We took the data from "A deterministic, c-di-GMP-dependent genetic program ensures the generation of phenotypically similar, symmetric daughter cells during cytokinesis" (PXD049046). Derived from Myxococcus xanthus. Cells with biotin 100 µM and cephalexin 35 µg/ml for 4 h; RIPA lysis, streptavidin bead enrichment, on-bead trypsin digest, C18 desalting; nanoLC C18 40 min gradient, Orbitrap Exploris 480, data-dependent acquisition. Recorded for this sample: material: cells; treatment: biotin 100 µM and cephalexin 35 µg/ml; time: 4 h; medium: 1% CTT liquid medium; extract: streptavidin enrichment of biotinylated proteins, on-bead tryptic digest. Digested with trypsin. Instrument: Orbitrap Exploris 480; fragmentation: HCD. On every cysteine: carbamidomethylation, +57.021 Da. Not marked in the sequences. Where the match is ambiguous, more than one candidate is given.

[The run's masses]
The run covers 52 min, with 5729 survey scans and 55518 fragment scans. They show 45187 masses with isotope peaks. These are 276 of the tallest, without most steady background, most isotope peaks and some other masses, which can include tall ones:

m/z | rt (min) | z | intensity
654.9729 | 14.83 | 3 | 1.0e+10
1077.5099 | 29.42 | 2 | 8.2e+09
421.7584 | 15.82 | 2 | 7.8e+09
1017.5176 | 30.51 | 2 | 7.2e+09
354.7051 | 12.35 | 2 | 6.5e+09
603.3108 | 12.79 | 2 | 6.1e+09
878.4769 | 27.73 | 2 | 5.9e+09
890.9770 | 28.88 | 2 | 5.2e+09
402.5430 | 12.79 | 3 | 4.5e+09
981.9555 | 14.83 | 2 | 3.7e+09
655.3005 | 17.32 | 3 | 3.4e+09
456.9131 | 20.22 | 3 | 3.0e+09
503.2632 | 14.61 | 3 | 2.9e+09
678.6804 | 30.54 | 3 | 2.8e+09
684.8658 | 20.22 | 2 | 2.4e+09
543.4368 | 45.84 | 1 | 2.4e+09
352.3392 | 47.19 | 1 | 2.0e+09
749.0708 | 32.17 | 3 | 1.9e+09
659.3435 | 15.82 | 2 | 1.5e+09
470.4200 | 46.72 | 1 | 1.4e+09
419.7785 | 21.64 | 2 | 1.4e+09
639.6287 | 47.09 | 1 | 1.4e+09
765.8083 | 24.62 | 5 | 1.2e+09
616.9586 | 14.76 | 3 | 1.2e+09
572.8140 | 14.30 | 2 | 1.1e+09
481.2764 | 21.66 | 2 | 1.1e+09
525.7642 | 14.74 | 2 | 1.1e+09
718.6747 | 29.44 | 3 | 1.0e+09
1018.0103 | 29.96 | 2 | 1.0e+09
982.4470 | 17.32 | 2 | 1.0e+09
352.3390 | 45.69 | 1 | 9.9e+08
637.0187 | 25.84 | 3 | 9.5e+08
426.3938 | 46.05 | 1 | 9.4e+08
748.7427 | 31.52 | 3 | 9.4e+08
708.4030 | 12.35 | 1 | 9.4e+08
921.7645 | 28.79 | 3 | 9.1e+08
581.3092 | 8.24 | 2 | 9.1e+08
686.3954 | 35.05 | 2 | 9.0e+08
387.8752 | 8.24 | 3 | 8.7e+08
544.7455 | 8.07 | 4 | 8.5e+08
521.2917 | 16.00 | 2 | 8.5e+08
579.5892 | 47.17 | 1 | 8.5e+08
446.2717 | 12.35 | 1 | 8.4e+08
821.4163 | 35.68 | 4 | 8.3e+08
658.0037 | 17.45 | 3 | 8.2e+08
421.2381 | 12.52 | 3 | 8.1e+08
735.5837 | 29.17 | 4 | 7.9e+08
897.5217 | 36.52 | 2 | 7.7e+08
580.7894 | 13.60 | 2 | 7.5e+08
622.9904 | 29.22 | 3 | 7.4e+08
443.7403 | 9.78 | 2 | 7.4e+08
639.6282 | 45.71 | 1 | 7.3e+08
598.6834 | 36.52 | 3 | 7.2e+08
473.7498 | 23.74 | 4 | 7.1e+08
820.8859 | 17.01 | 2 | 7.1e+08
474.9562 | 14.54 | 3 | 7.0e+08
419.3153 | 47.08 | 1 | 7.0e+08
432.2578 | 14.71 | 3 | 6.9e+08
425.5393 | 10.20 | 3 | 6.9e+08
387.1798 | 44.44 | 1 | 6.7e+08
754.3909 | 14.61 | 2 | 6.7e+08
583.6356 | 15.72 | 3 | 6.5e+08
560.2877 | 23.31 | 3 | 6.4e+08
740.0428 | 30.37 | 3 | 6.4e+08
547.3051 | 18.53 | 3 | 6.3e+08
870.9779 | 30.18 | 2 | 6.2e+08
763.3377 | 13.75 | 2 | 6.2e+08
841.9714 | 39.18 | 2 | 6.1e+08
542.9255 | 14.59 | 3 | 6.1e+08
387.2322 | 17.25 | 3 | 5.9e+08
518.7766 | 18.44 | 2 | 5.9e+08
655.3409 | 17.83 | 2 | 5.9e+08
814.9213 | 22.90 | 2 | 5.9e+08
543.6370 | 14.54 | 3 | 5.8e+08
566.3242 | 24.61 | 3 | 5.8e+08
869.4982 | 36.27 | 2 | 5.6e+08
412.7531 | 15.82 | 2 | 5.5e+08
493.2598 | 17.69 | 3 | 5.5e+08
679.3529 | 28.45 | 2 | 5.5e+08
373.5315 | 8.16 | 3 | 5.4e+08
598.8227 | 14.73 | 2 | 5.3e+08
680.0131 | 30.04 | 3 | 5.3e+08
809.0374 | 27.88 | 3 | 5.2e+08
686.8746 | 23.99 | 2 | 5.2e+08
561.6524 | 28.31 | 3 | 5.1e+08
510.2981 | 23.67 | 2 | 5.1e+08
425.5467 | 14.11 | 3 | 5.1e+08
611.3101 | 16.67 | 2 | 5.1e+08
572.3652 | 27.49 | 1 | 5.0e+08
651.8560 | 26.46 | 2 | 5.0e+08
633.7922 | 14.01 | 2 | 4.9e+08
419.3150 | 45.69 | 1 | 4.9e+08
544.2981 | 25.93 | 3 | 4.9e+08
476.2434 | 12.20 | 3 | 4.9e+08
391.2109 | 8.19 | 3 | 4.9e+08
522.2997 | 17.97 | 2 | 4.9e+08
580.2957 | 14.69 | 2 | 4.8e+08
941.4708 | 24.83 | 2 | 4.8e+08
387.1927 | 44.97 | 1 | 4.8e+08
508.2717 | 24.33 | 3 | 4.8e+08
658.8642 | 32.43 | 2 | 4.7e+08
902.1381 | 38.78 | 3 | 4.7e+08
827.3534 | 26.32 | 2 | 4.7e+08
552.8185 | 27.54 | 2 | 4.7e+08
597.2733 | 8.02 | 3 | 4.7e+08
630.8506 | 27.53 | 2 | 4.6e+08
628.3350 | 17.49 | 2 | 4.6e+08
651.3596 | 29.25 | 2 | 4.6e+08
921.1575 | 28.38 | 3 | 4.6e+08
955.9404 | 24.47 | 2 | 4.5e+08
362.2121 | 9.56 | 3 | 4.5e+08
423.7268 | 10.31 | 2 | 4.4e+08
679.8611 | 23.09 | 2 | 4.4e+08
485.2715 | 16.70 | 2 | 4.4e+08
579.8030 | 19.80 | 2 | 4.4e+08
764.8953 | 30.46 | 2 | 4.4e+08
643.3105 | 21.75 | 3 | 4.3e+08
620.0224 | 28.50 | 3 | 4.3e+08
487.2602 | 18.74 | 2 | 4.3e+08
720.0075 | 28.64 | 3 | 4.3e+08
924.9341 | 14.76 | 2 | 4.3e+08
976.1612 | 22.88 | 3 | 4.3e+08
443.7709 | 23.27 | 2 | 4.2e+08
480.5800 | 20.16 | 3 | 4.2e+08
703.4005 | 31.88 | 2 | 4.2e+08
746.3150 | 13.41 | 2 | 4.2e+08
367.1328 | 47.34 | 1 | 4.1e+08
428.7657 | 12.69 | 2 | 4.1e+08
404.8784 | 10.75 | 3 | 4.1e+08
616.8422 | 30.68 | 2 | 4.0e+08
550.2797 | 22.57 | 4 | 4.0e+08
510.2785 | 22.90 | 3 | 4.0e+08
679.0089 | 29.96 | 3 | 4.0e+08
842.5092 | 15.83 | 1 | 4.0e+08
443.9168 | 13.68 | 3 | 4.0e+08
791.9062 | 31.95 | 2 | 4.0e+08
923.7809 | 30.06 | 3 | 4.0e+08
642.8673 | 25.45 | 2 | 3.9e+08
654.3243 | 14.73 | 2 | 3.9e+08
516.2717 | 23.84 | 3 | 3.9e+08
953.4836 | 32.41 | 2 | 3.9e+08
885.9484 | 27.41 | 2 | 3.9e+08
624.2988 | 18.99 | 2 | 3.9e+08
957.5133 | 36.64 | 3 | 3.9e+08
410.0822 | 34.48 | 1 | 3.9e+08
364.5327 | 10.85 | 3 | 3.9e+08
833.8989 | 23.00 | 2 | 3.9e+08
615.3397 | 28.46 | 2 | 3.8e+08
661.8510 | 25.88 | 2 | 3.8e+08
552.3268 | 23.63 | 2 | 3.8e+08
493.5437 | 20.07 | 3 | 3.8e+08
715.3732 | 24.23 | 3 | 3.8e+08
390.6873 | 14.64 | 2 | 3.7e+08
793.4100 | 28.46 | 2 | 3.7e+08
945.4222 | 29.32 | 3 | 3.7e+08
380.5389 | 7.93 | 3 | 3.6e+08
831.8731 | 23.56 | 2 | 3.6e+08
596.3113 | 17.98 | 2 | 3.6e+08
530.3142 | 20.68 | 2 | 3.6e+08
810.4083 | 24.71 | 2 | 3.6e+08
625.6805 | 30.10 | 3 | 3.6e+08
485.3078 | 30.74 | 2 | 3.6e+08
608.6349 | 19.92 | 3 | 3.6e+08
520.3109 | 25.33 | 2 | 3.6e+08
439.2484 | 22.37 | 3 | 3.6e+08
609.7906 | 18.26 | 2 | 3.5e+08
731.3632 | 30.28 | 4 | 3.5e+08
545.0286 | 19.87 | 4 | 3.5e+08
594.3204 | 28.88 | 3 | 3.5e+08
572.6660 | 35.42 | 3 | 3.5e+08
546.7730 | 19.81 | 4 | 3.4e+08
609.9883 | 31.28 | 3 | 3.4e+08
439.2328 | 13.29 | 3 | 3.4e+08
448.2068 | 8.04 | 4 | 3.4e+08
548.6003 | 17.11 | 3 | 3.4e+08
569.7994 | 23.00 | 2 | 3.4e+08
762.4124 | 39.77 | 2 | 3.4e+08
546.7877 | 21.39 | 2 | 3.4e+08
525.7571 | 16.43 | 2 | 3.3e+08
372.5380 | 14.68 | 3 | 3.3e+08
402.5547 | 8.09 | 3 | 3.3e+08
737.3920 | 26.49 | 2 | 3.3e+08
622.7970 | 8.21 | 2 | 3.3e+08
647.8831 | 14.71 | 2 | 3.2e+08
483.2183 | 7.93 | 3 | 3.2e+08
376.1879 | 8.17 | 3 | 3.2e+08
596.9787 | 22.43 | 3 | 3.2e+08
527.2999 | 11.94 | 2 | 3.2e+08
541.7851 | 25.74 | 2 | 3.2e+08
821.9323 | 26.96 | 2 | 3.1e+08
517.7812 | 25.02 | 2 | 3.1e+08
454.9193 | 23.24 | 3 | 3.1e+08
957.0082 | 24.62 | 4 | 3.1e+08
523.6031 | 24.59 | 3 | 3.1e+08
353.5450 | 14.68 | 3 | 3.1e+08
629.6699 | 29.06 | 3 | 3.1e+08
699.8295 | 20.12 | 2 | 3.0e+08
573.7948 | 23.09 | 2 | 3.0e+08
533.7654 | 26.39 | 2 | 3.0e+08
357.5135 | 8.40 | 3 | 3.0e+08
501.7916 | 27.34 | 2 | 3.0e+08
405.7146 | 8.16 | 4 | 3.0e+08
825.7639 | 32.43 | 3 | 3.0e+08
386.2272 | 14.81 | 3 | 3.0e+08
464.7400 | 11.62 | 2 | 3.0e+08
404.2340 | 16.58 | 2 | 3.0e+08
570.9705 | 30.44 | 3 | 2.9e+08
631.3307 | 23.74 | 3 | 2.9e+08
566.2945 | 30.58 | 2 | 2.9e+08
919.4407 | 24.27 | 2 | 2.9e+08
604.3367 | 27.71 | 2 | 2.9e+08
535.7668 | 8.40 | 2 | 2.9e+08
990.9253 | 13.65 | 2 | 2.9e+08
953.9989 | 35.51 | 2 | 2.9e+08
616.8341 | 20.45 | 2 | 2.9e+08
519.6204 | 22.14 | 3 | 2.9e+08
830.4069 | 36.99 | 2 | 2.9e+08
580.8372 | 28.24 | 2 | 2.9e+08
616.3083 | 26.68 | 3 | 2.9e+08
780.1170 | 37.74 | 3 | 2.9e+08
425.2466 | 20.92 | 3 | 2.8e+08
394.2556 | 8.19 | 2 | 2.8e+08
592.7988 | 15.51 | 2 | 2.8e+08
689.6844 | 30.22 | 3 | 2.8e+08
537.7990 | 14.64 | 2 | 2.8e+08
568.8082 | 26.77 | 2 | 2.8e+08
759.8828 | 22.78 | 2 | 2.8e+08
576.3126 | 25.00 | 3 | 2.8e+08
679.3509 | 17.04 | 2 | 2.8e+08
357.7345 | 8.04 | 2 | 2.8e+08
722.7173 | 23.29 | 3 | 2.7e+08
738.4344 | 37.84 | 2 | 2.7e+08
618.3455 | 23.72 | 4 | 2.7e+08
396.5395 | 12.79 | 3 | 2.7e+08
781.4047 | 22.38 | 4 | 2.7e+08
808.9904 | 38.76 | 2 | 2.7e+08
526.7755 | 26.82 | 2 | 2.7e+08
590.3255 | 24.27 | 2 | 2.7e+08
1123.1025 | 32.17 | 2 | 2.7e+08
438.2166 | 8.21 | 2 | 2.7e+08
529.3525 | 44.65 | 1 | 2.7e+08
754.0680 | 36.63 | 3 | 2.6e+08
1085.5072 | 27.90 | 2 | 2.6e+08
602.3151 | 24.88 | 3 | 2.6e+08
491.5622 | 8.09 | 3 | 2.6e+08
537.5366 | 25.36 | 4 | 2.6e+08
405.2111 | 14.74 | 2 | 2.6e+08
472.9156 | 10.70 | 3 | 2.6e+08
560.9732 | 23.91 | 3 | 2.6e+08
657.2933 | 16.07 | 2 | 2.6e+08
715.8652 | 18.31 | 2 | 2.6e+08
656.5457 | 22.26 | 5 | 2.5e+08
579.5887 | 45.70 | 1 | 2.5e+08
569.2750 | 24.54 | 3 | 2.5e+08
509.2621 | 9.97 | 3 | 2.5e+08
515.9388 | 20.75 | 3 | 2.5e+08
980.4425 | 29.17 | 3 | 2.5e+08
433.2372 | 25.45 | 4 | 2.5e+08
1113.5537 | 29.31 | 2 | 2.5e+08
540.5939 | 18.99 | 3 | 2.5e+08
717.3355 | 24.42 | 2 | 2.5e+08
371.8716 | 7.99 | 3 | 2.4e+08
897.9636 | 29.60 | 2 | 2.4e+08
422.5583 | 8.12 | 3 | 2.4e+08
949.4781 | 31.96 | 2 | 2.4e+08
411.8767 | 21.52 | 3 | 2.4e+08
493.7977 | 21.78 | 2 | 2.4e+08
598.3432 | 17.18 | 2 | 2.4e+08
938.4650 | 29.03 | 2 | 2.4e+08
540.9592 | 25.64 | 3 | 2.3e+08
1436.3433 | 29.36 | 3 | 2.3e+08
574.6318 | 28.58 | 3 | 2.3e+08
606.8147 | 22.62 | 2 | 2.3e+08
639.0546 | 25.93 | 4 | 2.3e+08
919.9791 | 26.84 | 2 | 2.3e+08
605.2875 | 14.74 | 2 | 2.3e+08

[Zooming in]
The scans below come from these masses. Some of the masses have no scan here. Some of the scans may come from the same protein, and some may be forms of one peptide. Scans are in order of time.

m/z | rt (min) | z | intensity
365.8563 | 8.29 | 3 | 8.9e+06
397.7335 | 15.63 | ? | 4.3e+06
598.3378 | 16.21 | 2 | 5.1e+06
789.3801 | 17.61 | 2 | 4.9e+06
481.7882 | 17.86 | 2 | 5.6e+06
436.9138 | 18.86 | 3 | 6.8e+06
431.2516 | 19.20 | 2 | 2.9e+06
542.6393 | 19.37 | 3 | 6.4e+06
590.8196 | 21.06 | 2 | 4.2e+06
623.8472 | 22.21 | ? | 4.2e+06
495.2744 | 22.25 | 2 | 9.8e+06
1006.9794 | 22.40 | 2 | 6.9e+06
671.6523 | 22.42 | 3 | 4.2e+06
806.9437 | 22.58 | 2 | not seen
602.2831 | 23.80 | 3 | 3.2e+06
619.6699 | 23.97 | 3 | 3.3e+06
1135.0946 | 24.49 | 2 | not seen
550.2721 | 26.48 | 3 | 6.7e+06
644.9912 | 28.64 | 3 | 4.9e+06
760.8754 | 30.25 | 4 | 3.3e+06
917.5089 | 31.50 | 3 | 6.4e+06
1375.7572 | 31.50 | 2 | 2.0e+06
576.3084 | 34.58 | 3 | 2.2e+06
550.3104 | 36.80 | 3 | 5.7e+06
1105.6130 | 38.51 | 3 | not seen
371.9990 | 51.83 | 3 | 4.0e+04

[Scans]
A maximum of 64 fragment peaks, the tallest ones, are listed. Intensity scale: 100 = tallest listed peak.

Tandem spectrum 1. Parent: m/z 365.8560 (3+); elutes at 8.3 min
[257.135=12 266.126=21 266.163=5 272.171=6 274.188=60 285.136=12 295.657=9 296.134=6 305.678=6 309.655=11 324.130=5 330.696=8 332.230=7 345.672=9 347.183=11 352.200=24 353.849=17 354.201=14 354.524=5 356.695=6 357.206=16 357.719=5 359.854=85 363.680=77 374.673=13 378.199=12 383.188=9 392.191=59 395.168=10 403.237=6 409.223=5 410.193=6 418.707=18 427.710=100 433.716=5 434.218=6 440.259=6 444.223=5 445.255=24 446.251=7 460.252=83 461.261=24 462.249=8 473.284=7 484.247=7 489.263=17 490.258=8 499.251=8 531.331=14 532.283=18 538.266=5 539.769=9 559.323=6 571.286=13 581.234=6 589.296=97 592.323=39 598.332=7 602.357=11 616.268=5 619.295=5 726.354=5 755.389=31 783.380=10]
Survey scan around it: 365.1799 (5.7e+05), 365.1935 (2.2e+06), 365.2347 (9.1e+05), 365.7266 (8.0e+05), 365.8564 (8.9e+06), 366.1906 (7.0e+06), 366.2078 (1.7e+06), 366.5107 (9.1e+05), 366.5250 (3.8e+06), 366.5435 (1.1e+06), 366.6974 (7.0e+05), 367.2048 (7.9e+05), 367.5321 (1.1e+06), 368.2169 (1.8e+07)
Call: QLAGHEGEVR (confident, 99%)
Marked peaks: 427.71 = y8^2+ | 589.30 = y5 | 359.85 = parent-H2O^3+ | 460.25 = y4 | 363.68 = y6^2+ | 274.19 = y2 | 392.19 = y7^2+ | 352.20 = b4-H2O | 266.13 = internal AGH | 418.71 = y8-H2O^2+ | 489.26 = b5-H2O | 571.29 = y5-H2O | 309.66 = b6-H2O^2+ | 395.17 = internal AGHE | 783.38 = y7 | 383.19 = y7-H2O^2+ | 484.25 = y9^2+ | 726.35 = y6 | 324.13 = internal GHE

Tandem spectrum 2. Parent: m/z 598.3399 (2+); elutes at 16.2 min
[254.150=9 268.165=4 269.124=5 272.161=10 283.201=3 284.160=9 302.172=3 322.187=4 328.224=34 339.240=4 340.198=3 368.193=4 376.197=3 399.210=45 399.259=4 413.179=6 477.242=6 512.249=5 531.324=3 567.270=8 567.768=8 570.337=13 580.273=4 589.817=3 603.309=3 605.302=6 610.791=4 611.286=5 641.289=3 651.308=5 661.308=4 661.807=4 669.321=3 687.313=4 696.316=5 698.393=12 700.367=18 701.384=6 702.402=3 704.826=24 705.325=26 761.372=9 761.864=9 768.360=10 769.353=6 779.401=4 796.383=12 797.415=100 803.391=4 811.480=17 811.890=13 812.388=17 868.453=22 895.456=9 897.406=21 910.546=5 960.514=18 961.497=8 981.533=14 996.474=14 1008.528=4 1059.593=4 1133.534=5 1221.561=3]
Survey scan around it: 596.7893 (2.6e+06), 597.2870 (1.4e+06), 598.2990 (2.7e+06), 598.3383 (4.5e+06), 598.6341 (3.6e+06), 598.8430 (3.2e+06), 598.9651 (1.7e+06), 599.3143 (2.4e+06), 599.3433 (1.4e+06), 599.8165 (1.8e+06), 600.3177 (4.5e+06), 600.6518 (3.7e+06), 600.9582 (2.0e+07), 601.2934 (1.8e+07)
Call: TLLAPPGEQAAK (probable, 90%)
Marked peaks: 797.42 = y8 | 399.21 = y8^2+ | 328.22 = b3 | 868.45 = y9 | 960.51 = b10-H2O | 700.37 = y7 | 981.53 = y10 | 272.16 = y3-NH3 | 961.50 = b10-NH3 | 779.40 = y8-H2O | 399.26 = b4 | 580.27 = internal PPGEQA | 589.82 = parent-NH3^2+ | 603.31 = y6
Likely co-fragmented peptide: GITISTSHVEYQTSNR, charge 3, m/z 598.30; its peaks: 477.24 = y4 | 605.30 = y5 | 768.36 = y6 | 897.41 = y7 | 996.47 = y8 | 1133.53 = y9

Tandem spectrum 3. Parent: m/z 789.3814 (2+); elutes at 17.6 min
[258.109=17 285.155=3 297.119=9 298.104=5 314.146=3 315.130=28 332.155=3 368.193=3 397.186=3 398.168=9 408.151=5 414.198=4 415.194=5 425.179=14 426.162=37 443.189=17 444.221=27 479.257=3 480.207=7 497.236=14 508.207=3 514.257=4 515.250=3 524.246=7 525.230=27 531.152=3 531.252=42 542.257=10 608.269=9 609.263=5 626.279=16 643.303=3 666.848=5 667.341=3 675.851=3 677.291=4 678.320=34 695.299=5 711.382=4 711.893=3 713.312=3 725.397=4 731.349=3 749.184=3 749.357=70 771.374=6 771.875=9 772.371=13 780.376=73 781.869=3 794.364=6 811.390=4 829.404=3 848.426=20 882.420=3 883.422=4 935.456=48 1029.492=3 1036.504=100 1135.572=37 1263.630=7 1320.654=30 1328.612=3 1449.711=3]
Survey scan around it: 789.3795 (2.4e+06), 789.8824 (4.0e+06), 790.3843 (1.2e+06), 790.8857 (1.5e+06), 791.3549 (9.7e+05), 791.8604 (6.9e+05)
Call: QEGQVTSVAFSPDGR (confident, 99%)
Marked peaks: 1036.50 = y10 | 780.38 = parent-H2O^2+ | 749.36 = y7 | 935.46 = y9 | 531.25 = y5 | 426.16 = b4-NH3 | 1135.57 = y11 | 678.32 = y6 | 1320.65 = y13 | 315.13 = b3 | 444.22 = y4 | 525.23 = b5-NH3 | 848.43 = y8 | 443.19 = b4 | 258.11 = b2 | 626.28 = b6-NH3 | 425.18 = b4-H2O | 542.26 = b5 | 297.12 = b3-H2O | 524.25 = b5-H2O | 1263.63 = y12 | 298.10 = b3-NH3 | 415.19 = a4 | 811.39 = b8-H2O | 414.20 = internal EGQV | 883.42 = b9-NH3 | 643.30 = b6 | 1328.61 = b13-H2O | 713.31 = b7-NH3 | 285.16 = internal GQV | 731.35 = y7-H2O | 829.40 = b8 | 1029.49 = b10-H2O

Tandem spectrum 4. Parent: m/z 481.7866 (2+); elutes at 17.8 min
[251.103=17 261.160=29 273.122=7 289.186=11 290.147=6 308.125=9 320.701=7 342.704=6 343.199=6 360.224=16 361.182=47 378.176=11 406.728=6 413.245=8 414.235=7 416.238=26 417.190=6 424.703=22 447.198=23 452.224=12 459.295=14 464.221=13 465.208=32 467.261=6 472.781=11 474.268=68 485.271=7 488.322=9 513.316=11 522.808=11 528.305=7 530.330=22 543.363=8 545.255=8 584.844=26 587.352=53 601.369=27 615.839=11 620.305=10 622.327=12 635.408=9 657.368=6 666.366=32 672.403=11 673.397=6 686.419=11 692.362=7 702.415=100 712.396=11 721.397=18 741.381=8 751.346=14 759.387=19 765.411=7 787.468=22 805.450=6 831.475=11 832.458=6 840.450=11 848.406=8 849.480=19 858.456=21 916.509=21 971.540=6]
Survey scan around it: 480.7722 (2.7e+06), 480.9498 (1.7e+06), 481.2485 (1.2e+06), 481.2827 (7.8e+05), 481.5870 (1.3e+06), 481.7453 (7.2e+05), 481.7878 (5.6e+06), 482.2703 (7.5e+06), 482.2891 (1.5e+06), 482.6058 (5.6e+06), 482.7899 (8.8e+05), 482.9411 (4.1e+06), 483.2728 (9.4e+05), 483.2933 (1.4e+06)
Call: LFTAAVAAAK (confident, 99%)
Marked peaks: 702.42 = y8 | 261.16 = b2 | 601.37 = y7 | 416.24 = y9-H2O^2+ | 530.33 = y6 | 849.48 = y9 | 360.22 = y4 | 459.30 = y5 | 289.19 = y3 | 831.48 = y9-H2O | 472.78 = parent-H2O^2+ | 342.70 = y8-H2O^2+ | 832.46 = y9-NH3 | 343.20 = y4-NH3
Likely co-fragmented peptide: LTGEKETVLLADR, charge 3, m/z 482.27; its peaks: 290.15 = y2 | 361.18 = y3 | 474.27 = y4 | 587.35 = y5 | 686.42 = y6 | 759.39 = b7 | 787.47 = y7 | 858.46 = b8 | 916.51 = y8 | 971.54 = b9

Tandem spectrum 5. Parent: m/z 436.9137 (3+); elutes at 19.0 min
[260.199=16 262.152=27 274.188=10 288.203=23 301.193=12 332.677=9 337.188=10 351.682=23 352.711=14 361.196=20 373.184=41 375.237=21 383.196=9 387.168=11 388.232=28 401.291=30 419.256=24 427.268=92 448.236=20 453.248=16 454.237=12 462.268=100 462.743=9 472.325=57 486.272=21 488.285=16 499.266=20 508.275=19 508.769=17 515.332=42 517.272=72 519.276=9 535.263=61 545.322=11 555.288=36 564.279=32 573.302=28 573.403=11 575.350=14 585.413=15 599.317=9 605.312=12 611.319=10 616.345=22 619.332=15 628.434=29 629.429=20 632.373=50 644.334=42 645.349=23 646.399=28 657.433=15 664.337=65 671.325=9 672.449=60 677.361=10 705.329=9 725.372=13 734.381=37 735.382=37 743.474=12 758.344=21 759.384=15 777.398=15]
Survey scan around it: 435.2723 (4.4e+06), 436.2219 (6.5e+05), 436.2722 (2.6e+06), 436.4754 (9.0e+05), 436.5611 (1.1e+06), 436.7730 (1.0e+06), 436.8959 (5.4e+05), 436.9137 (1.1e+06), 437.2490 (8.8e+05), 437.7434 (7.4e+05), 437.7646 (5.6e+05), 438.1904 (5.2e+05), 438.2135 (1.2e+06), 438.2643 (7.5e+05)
Call: KYGGTGLGLSISR (confident, 99%)
Marked peaks: 462.27 = y4 | 632.37 = y6 | 734.38 = b8 | 564.28 = b6 | 262.15 = y2 | 375.24 = y3 | 575.35 = y5 | 677.36 = b7
Likely co-fragmented peptide: RTDLSAFENVR, charge 3, m/z 436.56; its peaks: 274.19 = y2 | 373.18 = b3 | 388.23 = y3 | 517.27 = y4 | 573.30 = b5 | 644.33 = b6 | 735.38 = y6

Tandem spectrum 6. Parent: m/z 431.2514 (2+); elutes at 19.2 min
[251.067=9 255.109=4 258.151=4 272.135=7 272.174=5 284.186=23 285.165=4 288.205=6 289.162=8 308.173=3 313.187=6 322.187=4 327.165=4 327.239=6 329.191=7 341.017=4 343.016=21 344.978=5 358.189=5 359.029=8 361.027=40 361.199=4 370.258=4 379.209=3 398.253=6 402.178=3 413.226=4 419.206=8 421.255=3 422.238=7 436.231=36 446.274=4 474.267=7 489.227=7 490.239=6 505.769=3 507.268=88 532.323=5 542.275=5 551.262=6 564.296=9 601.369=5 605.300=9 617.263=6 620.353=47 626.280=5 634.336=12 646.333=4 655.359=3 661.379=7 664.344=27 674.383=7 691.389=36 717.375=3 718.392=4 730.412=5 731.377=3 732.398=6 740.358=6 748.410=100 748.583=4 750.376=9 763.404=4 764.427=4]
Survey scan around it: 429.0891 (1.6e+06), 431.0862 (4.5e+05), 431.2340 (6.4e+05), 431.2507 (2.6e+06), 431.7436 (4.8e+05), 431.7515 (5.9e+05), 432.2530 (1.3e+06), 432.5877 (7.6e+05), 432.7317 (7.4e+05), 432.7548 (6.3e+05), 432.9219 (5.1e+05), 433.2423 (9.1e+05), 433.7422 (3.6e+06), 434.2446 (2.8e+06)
Call: LGALAFNR (confident, 99%)
Marked peaks: 748.41 = y7 | 507.27 = y4 | 620.35 = y5 | 436.23 = y3 | 691.39 = y6 | 289.16 = y2 | 419.21 = y3-NH3 | 272.14 = y2-NH3 | 313.19 = internal GALA | 490.24 = y4-NH3 | 731.38 = y7-NH3

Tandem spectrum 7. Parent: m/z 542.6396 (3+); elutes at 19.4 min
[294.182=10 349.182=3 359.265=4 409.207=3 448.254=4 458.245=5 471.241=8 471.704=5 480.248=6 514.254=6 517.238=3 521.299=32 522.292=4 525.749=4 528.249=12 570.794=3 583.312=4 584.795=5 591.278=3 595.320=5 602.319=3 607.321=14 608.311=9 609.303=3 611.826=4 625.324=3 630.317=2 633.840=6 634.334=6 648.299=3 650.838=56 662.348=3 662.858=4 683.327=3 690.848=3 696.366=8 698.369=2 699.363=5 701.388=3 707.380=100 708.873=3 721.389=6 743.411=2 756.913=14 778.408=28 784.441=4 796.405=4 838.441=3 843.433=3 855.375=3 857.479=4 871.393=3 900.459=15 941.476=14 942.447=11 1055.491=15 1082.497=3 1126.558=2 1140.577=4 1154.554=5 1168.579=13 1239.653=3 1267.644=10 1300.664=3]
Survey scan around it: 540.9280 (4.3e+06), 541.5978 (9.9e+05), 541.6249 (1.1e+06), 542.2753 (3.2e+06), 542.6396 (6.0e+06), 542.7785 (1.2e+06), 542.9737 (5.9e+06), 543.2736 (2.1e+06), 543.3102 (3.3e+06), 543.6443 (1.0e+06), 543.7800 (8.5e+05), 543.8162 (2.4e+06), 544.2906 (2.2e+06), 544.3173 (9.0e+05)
Call: LVISGDTRPCPALVK (confident, 99%)
Marked peaks: 707.38 = y13^2+ | 650.84 = y12^2+ | 521.30 = y9^2+ | 607.32 = y11^2+ | 756.91 = y14^2+ | 1267.64 = b12 | 784.44 = y7 | 359.27 = y3 | 1300.66 = y12 | 1239.65 = a12 | 625.32 = b12-H2O^2+ | 698.37 = y13-H2O^2+
Likely co-fragmented peptide: AAYGLQADFK, charge 2, m/z 542.28; its peaks: 294.18 = y2 | 409.21 = y3 | 480.25 = y4 | 721.39 = y6 | 778.41 = y7 | 941.48 = y8

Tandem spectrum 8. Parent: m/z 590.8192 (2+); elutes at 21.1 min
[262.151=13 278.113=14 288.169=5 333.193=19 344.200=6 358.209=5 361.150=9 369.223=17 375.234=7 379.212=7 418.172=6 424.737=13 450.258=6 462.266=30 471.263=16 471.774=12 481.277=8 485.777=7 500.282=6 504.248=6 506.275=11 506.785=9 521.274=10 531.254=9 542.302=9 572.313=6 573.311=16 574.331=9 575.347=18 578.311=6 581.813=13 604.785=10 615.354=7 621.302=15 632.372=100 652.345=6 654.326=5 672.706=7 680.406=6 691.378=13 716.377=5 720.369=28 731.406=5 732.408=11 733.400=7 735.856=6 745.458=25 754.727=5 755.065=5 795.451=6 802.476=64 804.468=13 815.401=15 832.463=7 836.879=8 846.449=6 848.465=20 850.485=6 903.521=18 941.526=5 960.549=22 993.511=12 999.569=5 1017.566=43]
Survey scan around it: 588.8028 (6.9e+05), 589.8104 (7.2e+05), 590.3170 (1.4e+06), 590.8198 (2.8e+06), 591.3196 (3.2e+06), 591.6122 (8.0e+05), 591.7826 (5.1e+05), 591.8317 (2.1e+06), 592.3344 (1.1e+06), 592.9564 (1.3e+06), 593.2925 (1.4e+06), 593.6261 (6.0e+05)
Relative to scan 5, the neutral mass is about 128.10 Da lighter. Shared peaks include scan 5's y2, y3, y4, y5 and y6.
Call: YGGTGLGLSISR (confident, 99%)
Marked peaks: 632.37 = y6 | 802.48 = y8 | 1017.57 = y11 | 462.27 = y4 | 745.46 = y7 | 960.55 = y10 | 575.35 = y5 | 903.52 = y9 | 278.11 = b3 | 581.81 = parent-H2O^2+ | 262.15 = y2 | 471.77 = y10-H2O^2+ | 361.15 = b4-H2O | 531.25 = b6-H2O | 375.23 = y3 | 615.35 = y6-NH3 | 418.17 = b5-H2O | 500.28 = y11-H2O^2+ | 358.21 = y3-NH3 | 999.57 = y11-H2O
Likely co-fragmented peptide: GYIKVDSMLR, charge 2, m/z 591.32; its peaks: 506.28 = y4 | 621.30 = y5 | 720.37 = y6 | 848.47 = y7

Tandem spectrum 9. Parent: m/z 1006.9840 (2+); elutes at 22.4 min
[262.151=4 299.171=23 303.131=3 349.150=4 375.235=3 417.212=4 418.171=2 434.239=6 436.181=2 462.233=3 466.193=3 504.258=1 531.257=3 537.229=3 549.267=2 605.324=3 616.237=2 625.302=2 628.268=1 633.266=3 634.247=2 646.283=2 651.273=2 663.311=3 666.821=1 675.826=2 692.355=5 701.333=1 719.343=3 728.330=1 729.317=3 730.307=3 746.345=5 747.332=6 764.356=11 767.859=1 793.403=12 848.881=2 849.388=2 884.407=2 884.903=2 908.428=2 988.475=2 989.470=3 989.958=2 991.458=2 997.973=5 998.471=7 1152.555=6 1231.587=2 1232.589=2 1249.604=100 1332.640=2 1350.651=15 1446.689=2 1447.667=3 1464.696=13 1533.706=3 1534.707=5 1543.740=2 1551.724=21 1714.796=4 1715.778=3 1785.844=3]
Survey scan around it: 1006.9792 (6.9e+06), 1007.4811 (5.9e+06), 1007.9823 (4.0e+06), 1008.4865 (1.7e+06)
Call: INAYSNTPFPDTSTELSR (confident, 99%)
Marked peaks: 1249.60 = y11 | 299.17 = b3 | 1551.72 = y14 | 1350.65 = y12 | 1464.70 = y13 | 793.40 = y7 | 764.36 = b7 | 998.47 = parent-NH3^2+ | 747.33 = b7-NH3 | 1152.56 = y10 | 434.24 = a4 | 1534.71 = y14-NH3 | 692.36 = y6 | 997.97 = parent-H2O^2+ | 746.35 = b7-H2O | 1714.80 = y15 | 262.15 = y2 | 349.15 = internal NAY | 303.13 = internal SNT | 375.24 = y3 | 462.23 = b4 | 1447.67 = y13-NH3 | 466.19 = internal YSNT | 663.31 = b6 | 531.26 = b5-H2O | 1533.71 = y14-H2O | 605.32 = y5 | 991.46 = b9-NH3 | 849.39 = y15-NH3^2+ | 436.18 = internal NAYS | 549.27 = b5 | 625.30 = y11^2+ | 1232.59 = y11-NH3 | 675.83 = y12^2+ | 1231.59 = y11-H2O | 884.90 = y16-NH3^2+ | 1446.69 = y13-H2O | 908.43 = y8 | 1332.64 = y12-H2O | 884.41 = y16-H2O^2+ | 646.28 = b6-NH3 | 767.86 = y14-NH3^2+ | 666.82 = y12-H2O^2+

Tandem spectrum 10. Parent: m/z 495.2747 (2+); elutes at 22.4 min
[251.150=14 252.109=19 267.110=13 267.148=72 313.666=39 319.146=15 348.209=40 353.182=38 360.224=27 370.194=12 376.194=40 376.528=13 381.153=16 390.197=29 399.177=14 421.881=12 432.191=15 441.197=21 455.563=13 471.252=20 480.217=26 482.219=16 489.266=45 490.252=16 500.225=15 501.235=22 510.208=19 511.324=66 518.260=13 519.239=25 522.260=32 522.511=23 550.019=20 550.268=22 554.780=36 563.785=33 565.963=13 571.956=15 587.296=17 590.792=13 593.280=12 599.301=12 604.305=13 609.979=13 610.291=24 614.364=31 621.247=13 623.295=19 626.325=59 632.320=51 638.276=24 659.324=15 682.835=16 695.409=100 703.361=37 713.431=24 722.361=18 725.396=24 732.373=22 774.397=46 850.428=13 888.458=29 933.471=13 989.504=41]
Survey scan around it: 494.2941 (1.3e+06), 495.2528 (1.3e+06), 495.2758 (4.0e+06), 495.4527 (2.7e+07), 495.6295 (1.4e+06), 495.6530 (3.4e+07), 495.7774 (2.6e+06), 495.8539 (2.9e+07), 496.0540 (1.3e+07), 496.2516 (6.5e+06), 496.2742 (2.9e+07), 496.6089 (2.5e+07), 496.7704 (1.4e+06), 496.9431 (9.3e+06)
Call: FFPSPGPLK (probable, 90%)
Marked peaks: 695.41 = y7 | 267.15 = a2 | 511.32 = y5 | 348.21 = y7^2+
Likely co-fragmented peptide: ELQQFNHLVTHHTYVHENVK, charge 5, m/z 495.45; its peaks: 360.22 = y3 | 489.27 = y4 | 626.33 = y5 | 725.40 = y6 | 888.46 = y7 | 989.50 = y8

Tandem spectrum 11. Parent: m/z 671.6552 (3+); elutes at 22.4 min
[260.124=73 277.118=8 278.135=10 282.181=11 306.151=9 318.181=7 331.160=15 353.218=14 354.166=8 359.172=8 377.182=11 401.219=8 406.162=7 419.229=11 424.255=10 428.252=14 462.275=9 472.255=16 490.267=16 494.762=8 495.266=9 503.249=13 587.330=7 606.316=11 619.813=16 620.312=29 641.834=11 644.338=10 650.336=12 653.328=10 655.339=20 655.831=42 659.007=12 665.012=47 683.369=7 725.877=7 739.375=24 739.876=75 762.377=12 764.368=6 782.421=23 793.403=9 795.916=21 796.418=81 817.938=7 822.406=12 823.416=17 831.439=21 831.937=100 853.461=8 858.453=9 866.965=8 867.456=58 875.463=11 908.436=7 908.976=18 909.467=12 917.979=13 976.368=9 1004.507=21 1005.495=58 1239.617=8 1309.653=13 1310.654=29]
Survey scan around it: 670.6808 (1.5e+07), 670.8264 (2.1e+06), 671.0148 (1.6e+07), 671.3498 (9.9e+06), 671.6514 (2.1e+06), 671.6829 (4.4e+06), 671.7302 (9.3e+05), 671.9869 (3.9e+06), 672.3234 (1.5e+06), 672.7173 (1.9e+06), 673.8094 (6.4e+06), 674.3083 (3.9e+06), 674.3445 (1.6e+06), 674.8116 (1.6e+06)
The same neutral mass as scan 9, at another charge and at about the same time. Shared peaks include scan 9's b7, y7 and y8.
Call: INAYSNTPFPDTSTELSR (possible, 60%)
Marked peaks: 1005.50 = y9 | 503.25 = y9^2+ | 793.40 = y7 | 587.33 = y5-H2O | 908.44 = y8 | 764.37 = b7

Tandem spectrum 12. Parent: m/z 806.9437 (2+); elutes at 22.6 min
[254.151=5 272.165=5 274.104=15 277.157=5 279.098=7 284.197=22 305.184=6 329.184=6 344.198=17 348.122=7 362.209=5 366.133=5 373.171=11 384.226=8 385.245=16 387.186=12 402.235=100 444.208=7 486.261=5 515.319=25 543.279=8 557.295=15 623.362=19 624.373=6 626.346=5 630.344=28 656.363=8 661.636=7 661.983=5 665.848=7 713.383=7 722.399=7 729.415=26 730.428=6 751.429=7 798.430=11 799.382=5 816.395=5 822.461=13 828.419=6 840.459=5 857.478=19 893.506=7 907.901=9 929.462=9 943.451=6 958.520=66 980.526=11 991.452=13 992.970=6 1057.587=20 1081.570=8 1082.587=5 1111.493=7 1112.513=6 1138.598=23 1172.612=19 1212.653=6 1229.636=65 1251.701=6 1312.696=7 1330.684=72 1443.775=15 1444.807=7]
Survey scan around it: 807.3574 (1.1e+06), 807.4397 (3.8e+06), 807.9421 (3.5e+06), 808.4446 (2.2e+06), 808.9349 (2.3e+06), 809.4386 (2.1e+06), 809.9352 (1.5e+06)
Call: LTFLGTSAAQPTLHR (probable, 90%)
Marked peaks: 1138.60 = y11 | 623.36 = y5 | 344.20 = b3-H2O | 822.46 = y7 | 798.43 = parent-NH3^2+ | 980.53 = y9 | 1081.57 = y10 | 893.51 = y8 | 751.43 = y6 | 1251.70 = y12 | 362.21 = b3 | 626.35 = y12^2+

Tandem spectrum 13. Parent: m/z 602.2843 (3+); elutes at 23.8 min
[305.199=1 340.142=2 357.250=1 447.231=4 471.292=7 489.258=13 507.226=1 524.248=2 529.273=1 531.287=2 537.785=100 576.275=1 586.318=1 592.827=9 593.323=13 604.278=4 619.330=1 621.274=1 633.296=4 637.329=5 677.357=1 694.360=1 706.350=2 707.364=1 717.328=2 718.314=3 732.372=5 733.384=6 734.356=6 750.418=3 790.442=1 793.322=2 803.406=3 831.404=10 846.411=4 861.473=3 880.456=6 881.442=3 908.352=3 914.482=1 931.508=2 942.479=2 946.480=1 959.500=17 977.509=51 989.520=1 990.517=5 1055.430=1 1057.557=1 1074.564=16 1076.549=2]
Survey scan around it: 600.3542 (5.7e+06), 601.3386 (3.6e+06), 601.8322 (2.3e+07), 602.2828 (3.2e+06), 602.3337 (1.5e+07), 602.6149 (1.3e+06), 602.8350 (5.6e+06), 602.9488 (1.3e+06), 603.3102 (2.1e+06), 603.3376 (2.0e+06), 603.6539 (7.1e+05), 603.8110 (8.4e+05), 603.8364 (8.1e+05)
Call: AHSDLLLFDCGEGSQR (probable, 90%)
Marked peaks: 637.33 = b6 | 633.30 = y6 | 447.23 = y4 | 908.35 = y8 | 750.42 = b7 | 793.32 = y7 | 524.25 = b5 | 576.28 = y5 | 1055.43 = y9 | 619.33 = b6-H2O
Likely co-fragmented peptide: KPPFFDNLPK, charge 2, m/z 601.83; its peaks: 357.25 = y3 | 471.29 = y4 | 586.32 = y5 | 732.37 = b6 | 733.38 = y6 | 846.41 = b7 | 880.46 = y7 | 959.50 = b8 | 977.51 = y8 | 1074.56 = y9

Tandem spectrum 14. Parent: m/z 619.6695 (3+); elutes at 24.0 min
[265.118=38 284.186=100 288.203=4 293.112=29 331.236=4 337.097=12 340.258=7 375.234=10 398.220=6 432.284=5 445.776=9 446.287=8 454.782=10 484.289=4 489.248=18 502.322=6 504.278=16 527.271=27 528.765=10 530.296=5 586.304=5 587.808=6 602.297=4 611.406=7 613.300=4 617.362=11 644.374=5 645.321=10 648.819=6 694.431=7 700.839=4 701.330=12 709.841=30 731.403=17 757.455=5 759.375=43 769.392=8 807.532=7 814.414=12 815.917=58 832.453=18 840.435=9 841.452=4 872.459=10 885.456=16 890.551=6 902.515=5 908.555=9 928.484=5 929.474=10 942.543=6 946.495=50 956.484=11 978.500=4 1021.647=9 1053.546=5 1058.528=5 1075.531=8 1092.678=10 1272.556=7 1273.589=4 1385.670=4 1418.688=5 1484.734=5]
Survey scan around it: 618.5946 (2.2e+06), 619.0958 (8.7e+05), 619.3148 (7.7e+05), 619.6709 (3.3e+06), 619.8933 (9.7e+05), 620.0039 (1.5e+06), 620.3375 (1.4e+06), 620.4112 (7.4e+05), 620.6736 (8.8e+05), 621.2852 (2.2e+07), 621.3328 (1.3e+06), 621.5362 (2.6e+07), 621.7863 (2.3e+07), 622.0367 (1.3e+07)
Call: LLLVEDDDVQRDSLVK (probable, 90%)
Marked peaks: 815.92 = y14^2+ | 759.38 = y13^2+ | 709.84 = y12^2+ | 701.33 = y12-NH3^2+ | 872.46 = y15^2+ | 645.32 = y11^2+ | 340.26 = b3 | 587.81 = y10^2+ | 530.30 = y9^2+ | 1418.69 = y12 | 700.84 = y12-H2O^2+

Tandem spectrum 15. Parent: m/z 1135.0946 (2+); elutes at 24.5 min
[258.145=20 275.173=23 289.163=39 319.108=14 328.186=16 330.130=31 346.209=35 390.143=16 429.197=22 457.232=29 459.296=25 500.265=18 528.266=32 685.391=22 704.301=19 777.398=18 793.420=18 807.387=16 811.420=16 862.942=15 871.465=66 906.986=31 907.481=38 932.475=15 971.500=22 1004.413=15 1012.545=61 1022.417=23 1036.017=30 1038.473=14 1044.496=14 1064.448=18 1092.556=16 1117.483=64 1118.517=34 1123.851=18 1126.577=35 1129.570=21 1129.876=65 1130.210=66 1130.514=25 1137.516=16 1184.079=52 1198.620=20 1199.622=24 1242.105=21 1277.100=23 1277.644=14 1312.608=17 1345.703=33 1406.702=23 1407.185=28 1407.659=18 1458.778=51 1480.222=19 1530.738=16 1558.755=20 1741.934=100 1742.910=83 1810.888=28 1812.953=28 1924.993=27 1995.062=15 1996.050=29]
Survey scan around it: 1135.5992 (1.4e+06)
Call: VVEEAPSVLFADGRNPELAQK (confident, 99%)
Marked peaks: 1741.93 = y16 | 871.47 = y16^2+ | 1012.55 = y9 | 1458.78 = y13 | 907.48 = y17^2+ iso1 | 1126.58 = parent-NH3^2+ | 346.21 = y3 | 1345.70 = y12 | 528.27 = b5 | 906.99 = y17^2+ | 330.13 = internal EEA | 1036.02 = y19^2+ | 457.23 = b4 | 1812.95 = y17 | 1810.89 = b17 | 1924.99 = y18-NH3 | 459.30 = y4 | 1199.62 = y11 iso1 | 275.17 = y2 | 685.39 = y6 | 971.50 = y18^2+ | 429.20 = internal VEEA | 258.15 = y2-NH3 | 1198.62 = y11 | 793.42 = b8-H2O | 328.19 = b3 | 811.42 = b8 | 862.94 = y16-NH3^2+

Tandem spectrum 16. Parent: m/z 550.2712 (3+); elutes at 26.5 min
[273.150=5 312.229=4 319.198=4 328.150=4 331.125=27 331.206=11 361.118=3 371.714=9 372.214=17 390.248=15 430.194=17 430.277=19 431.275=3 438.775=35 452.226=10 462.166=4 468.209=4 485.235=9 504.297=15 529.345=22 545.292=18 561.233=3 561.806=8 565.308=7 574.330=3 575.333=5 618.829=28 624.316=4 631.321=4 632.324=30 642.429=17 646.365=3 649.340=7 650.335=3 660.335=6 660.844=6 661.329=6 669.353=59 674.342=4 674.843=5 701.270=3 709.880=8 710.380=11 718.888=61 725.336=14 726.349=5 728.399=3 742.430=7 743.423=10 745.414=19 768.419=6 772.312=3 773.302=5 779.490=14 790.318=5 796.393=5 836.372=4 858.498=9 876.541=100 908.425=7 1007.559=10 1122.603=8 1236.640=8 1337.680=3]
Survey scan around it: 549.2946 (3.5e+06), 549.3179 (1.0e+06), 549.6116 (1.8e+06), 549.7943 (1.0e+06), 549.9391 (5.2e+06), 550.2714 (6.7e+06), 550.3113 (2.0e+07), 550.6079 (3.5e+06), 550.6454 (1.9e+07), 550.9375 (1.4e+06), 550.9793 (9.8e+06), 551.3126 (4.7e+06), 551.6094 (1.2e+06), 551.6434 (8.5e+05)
Call: AHPETLFQCLYNR (probable, 85%); else MTWDNAALLSPETAK with an M+1 precursor (unlikely, 10%)
More than one peptide fits the precursor and some of the fragments.
Marked peaks under the best match: 725.34 = y5 | 452.23 = y3 | 565.31 = y4 | 649.34 = b6 | 796.39 = b7 | 836.37 = y6-NH3 | 631.32 = b6-H2O
Likely co-fragmented peptide: LVVTNDMPHLVVVGR, charge 3, m/z 550.31; its peaks: 312.23 = b3 | 331.21 = y3 | 430.28 = y4 | 529.35 = y5 | 642.43 = y6 | 779.49 = y7 | 876.54 = y8 | 1122.60 = y10 | 1236.64 = y11

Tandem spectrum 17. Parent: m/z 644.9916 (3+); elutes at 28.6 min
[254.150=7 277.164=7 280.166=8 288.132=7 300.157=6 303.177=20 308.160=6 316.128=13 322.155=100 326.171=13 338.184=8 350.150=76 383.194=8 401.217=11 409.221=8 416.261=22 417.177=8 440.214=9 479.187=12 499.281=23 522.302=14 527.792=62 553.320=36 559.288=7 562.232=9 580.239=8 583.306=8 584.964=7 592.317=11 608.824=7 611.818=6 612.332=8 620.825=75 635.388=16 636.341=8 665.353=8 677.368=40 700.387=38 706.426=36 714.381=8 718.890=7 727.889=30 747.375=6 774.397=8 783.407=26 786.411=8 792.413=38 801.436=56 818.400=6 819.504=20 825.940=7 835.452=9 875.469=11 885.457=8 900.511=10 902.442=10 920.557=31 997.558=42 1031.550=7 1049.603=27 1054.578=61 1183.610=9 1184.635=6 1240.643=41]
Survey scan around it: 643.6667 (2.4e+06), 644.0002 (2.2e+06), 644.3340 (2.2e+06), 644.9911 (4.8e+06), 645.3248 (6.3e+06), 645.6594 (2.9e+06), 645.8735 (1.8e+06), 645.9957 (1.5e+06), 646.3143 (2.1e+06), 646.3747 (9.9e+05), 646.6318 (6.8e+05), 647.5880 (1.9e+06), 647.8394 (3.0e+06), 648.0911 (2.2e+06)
Call: YWETLGEGPVTFHLQR (confident, 99%)
Marked peaks: 322.16 = a2 | 350.15 = b2 | 620.83 = y11^2+ | 527.79 = y9^2+ | 1054.58 = y9 | 801.44 = y6 | 997.56 = y8 | 1240.64 = y11 | 677.37 = y12^2+ | 700.39 = y5 | 792.41 = y14^2+ | 553.32 = y4 | 727.89 = y13^2+ | 783.41 = y14-H2O^2+ | 499.28 = y8^2+ | 416.26 = y3 | 303.18 = y2 | 316.13 = internal WE | 401.22 = y6^2+ | 592.32 = y10^2+ | 900.51 = y7 | 1183.61 = y10 | 562.23 = b4-H2O | 383.19 = internal EGPV | 580.24 = b4 | 583.31 = y10-H2O^2+ | 417.18 = internal WET | 885.46 = y15^2+ | 288.13 = internal WE-CO | 718.89 = y13-H2O^2+ | 277.16 = y4^2+ | 254.15 = internal GPV | 300.16 = internal LGE | 611.82 = y11-H2O^2+
Likely co-fragmented peptide: AAVETLAIIAYR, charge 2, m/z 645.87; its peaks: 338.18 = y2 | 409.22 = y3 | 522.30 = y4 | 635.39 = y5 | 706.43 = y6 | 819.50 = y7 | 920.56 = y8 | 1049.60 = y9

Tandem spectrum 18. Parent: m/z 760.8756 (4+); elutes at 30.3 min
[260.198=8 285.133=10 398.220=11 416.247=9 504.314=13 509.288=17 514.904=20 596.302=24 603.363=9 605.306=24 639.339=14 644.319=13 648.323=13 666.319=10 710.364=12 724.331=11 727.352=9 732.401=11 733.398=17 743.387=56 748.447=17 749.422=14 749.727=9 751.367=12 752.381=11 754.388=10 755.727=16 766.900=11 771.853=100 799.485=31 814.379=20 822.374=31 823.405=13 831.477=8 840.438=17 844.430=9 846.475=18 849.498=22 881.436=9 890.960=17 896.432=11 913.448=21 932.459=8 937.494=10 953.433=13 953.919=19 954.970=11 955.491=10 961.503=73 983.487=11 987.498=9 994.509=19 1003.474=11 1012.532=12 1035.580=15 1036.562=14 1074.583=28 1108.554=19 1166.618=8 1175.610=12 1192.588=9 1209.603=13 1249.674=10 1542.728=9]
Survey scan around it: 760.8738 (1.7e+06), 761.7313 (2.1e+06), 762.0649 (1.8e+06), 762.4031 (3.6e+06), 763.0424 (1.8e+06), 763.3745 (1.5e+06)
Call: LRGPGGPITWVDFTPDGTCVVSGHAASER with an M+1 precursor (probable, 90%)
Marked peaks: 771.85 = y15^2+ | 822.37 = y16^2+ | 849.50 = b9 | 913.45 = y9 | 514.90 = y15^3+ | 814.38 = y8 | 994.51 = y10-H2O | 509.29 = b10-H2O^2+ | 748.45 = b8 | 1035.58 = b10 | 953.43 = y18^2+ | 1012.53 = y10 | 896.43 = y9-NH3 | 1249.67 = b12 | 727.35 = y7 | 416.25 = b9-H2O^2+ | 831.48 = b9-H2O

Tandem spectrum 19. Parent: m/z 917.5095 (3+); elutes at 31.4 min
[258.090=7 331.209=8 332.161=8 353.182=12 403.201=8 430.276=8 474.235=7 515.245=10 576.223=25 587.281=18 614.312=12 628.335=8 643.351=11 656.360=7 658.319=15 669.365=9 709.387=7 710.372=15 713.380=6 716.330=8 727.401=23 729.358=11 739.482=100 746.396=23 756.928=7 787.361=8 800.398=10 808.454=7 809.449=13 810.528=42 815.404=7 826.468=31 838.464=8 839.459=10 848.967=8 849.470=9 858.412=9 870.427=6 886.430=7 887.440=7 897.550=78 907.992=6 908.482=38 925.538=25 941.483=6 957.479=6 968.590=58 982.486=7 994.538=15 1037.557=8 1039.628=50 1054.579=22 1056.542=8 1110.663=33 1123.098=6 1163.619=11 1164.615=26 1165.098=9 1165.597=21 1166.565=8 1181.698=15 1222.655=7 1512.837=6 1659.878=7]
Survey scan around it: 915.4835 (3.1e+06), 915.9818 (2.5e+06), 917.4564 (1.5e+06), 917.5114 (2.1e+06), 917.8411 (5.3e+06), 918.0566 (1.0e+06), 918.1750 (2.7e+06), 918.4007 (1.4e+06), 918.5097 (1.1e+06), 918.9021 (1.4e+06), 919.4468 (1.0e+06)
Call: VIVNTEAVVEPSPAYAAAASAPVIVVGR (confident, 99%)
Marked peaks: 739.48 = y7 | 897.55 = y9 | 968.59 = y10 | 1039.63 = y11 | 810.53 = y8 | 1110.66 = y12 | 826.47 = b8 | 925.54 = b9 | 727.40 = b7 | 1054.58 = b10 | 587.28 = internal PSPAYA | 710.37 = b7-NH3 | 1181.70 = y13 | 809.45 = b8-NH3 | 353.18 = internal PSPA | 849.47 = y18^2+ iso1 | 403.20 = internal PAYA | 332.16 = internal PAY | 848.97 = y18^2+ | 331.21 = y3 | 430.28 = y4 | 1037.56 = b10-NH3 | 808.45 = b8-H2O | 709.39 = b7-H2O | 656.36 = b6 | 474.24 = internal PAYAA | 756.93 = y16^2+ | 1512.84 = y16

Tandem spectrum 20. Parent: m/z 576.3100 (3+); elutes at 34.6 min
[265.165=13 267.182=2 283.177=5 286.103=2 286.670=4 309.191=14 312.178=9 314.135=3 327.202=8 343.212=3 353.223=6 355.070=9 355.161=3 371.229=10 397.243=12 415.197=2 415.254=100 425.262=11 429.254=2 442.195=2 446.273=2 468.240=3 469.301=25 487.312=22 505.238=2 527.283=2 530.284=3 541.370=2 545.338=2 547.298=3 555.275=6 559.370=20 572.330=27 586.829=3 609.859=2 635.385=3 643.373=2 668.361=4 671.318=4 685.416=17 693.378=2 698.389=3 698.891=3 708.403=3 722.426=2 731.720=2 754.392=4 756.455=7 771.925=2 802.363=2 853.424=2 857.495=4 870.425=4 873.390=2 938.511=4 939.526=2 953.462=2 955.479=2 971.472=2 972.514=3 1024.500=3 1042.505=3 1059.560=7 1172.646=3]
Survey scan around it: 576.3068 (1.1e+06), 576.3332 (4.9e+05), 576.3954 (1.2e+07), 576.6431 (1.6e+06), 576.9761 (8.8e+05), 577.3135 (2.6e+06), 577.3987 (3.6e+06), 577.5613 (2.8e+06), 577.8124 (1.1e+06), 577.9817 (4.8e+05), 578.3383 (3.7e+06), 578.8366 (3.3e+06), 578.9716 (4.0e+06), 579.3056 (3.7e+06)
Call: SPEQLLSDTALFLHR (confident, 99%)
Marked peaks: 572.33 = y4 | 685.42 = y5 | 425.26 = y3 | 312.18 = y2 | 756.46 = y6 | 1059.56 = y9 | 555.28 = b5 | 668.36 = b6 | 857.50 = y7 | 286.67 = y4^2+ | 870.43 = b8 | 1042.51 = b10 | 530.28 = y9^2+ | 547.30 = y14^3+ | 972.51 = y8 | 314.14 = b3 | 698.89 = y12-NH3^2+ | 698.39 = y12-H2O^2+ | 1172.65 = y10 | 355.16 = internal PEQ | 343.21 = y5^2+ | 1024.50 = b10-H2O | 586.83 = y10^2+ | 953.46 = b9-H2O | 643.37 = y11^2+ | 971.47 = b9 | 429.25 = y7^2+ | 771.93 = y13^2+ | 442.20 = b4 | 527.28 = a5

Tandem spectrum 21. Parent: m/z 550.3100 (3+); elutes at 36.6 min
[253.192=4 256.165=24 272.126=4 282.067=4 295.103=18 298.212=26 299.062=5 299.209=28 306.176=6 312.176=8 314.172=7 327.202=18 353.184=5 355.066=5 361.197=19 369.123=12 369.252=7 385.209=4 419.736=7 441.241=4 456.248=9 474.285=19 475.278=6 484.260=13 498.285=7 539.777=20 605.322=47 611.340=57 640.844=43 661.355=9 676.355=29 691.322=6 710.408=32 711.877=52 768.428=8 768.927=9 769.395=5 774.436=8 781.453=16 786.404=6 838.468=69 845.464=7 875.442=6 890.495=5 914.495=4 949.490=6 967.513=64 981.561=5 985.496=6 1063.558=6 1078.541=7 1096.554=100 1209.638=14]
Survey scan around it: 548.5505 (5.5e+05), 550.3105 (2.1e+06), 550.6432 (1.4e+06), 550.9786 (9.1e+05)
Call: LLAAAIEEGAVHLWR (confident, 99%)
Marked peaks: 1096.55 = y9 | 838.47 = y7 | 967.51 = y8 | 611.34 = y4 | 711.88 = y13^2+ | 605.32 = y10^2+ | 640.84 = y11^2+ | 710.41 = y5 | 676.36 = y12^2+ | 298.21 = b3 | 256.17 = internal LAA | 539.78 = y9-H2O^2+ | 474.29 = y3 | 361.20 = y2 | 327.20 = internal LAAA | 781.45 = y6 | 1209.64 = y10 | 484.26 = y8^2+ | 768.93 = y14^2+ iso1 | 768.43 = y14^2+ | 419.74 = y7^2+ | 369.25 = b4 | 1078.54 = y9-H2O | 314.17 = internal AIE | 949.49 = y8-H2O | 306.18 = y4^2+ | 385.21 = internal AAIE

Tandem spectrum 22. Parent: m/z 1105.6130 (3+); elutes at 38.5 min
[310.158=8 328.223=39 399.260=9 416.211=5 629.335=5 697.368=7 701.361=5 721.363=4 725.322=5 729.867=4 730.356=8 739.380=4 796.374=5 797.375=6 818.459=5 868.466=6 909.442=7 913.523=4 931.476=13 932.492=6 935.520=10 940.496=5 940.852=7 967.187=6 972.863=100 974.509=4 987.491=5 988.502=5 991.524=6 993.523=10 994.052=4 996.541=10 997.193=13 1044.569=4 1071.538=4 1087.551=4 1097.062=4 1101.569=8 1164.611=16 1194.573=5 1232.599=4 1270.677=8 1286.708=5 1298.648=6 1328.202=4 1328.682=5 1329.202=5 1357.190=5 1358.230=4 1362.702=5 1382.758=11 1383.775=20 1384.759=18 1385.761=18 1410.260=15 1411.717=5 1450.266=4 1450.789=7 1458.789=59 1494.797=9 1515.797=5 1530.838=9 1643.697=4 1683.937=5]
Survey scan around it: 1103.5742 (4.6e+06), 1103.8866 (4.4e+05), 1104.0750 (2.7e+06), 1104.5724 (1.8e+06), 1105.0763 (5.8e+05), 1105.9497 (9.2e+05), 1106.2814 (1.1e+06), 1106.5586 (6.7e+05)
Call: TLLAPPGEQAAK[Biotin]AQTLLVNKLPIAFSPDGK (unlikely, 30%)
Marked peaks: 1458.79 = y26^2+ | 328.22 = b3 | 1385.76 = y13 | 1410.26 = y25^2+ | 931.48 = y9 | 996.54 = y27^3+ | 399.26 = b4 | 416.21 = y4 | 1286.71 = y12 | 1450.27 = y26-NH3^2+ | 1044.57 = y10

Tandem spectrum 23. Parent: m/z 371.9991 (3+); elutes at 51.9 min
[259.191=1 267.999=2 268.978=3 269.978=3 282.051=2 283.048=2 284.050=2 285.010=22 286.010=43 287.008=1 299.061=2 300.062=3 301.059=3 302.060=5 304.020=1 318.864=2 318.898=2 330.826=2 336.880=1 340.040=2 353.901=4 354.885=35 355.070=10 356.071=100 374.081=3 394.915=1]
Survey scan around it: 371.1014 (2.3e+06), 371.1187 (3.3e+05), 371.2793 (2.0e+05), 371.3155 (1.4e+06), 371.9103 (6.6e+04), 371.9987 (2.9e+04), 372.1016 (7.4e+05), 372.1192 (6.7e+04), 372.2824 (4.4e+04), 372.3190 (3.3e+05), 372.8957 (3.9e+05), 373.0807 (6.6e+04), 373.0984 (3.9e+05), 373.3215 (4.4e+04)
Call: none found

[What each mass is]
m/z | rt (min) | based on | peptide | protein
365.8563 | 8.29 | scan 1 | QLAGHEGEVR | WD domain G-beta repeat protein (Q1DBR3)
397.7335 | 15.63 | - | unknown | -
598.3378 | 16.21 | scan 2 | TLLAPPGEQAAK | WD domain G-beta repeat protein (Q1DBR3)
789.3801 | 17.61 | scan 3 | QEGQVTSVAFSPDGR | WD domain G-beta repeat protein (Q1DBR3)
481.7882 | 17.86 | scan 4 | LFTAAVAAAK | Biotin carboxylase (Q1A7N2)
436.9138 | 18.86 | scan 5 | KYGGTGLGLSISR | histidine kinase (Q1CXM1)
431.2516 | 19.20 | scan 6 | LGALAFNR | WD domain G-beta repeat protein (Q1DBR3)
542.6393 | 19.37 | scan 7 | LVISGDTRPCPALVK | rnz
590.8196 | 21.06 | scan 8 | YGGTGLGLSISR | histidine kinase (Q1CXM1)
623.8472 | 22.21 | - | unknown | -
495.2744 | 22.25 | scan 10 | FFPSPGPLK | Biotin carboxylase (Q1A7N2)
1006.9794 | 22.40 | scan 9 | INAYSNTPFPDTSTELSR | Uncharacterized protein (Q1D2V4)
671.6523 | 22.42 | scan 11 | INAYSNTPFPDTSTELSR (uncertain) | Uncharacterized protein (Q1D2V4), if the peptide is right
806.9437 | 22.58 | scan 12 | LTFLGTSAAQPTLHR | rnz
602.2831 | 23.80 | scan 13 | AHSDLLLFDCGEGSQR | rnz
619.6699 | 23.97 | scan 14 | LLLVEDDDVQRDSLVK | histidine kinase (Q1CXM1)
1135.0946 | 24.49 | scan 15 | VVEEAPSVLFADGRNPELAQK | Biotin carboxylase (Q1A7N2)
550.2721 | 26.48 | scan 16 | AHPETLFQCLYNR | WD domain G-beta repeat protein (Q1DBR3)
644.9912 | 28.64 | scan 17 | YWETLGEGPVTFHLQR | WD domain G-beta repeat protein (Q1DBR3)
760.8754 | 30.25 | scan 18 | LRGPGGPITWVDFTPDGTCVVSGHAASER with an M+1 precursor | WD domain G-beta repeat protein (Q1DBR3)
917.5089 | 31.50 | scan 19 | VIVNTEAVVEPSPAYAAAASAPVIVVGR | WD domain G-beta repeat protein (Q1DBR3)
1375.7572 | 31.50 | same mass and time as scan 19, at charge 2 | VIVNTEAVVEPSPAYAAAASAPVIVVGR | WD domain G-beta repeat protein (Q1DBR3)
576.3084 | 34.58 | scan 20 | SPEQLLSDTALFLHR | histidine kinase (Q1CXM1)
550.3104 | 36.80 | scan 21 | LLAAAIEEGAVHLWR | WD domain G-beta repeat protein (Q1DBR3)
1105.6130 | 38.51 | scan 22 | TLLAPPGEQAAK[Biotin]AQTLLVNKLPIAFSPDGK (only a guess) | WD domain G-beta repeat protein (Q1DBR3), if the peptide is right
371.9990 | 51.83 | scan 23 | unknown | -

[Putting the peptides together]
- Scans 1, 2, 3, 6, 16, 17, 18, 19 and 21: 9 peptides of WD domain G-beta repeat protein (MXAN_1658, Q1DBR3). These scans cover residues 40-52, 159-168, 205-219, 343-350, 496-507, 526-540, 550-578, 589-616 and 729-744 of its 786 residues. Scan 22 may belong here too.
- Scans 4, 10 and 15: 3 peptides of Biotin carboxylase (mxan5595, Q1A7N2). These scans cover residues 260-290 and 372-380 of its 472 residues.
- Scans 5, 8, 14 and 20: 4 peptides of histidine kinase (MXAN_6735, Q1CXM1). These scans cover residues 1971-1983, 2212-2227 and 2318-2332 of its 2478 residues.
- Scans 7, 12 and 13: 3 peptides of Ribonuclease Z (rnz, Q1DEJ2). These scans cover residues 6-20, 29-44 and 205-219 of its 307 residues.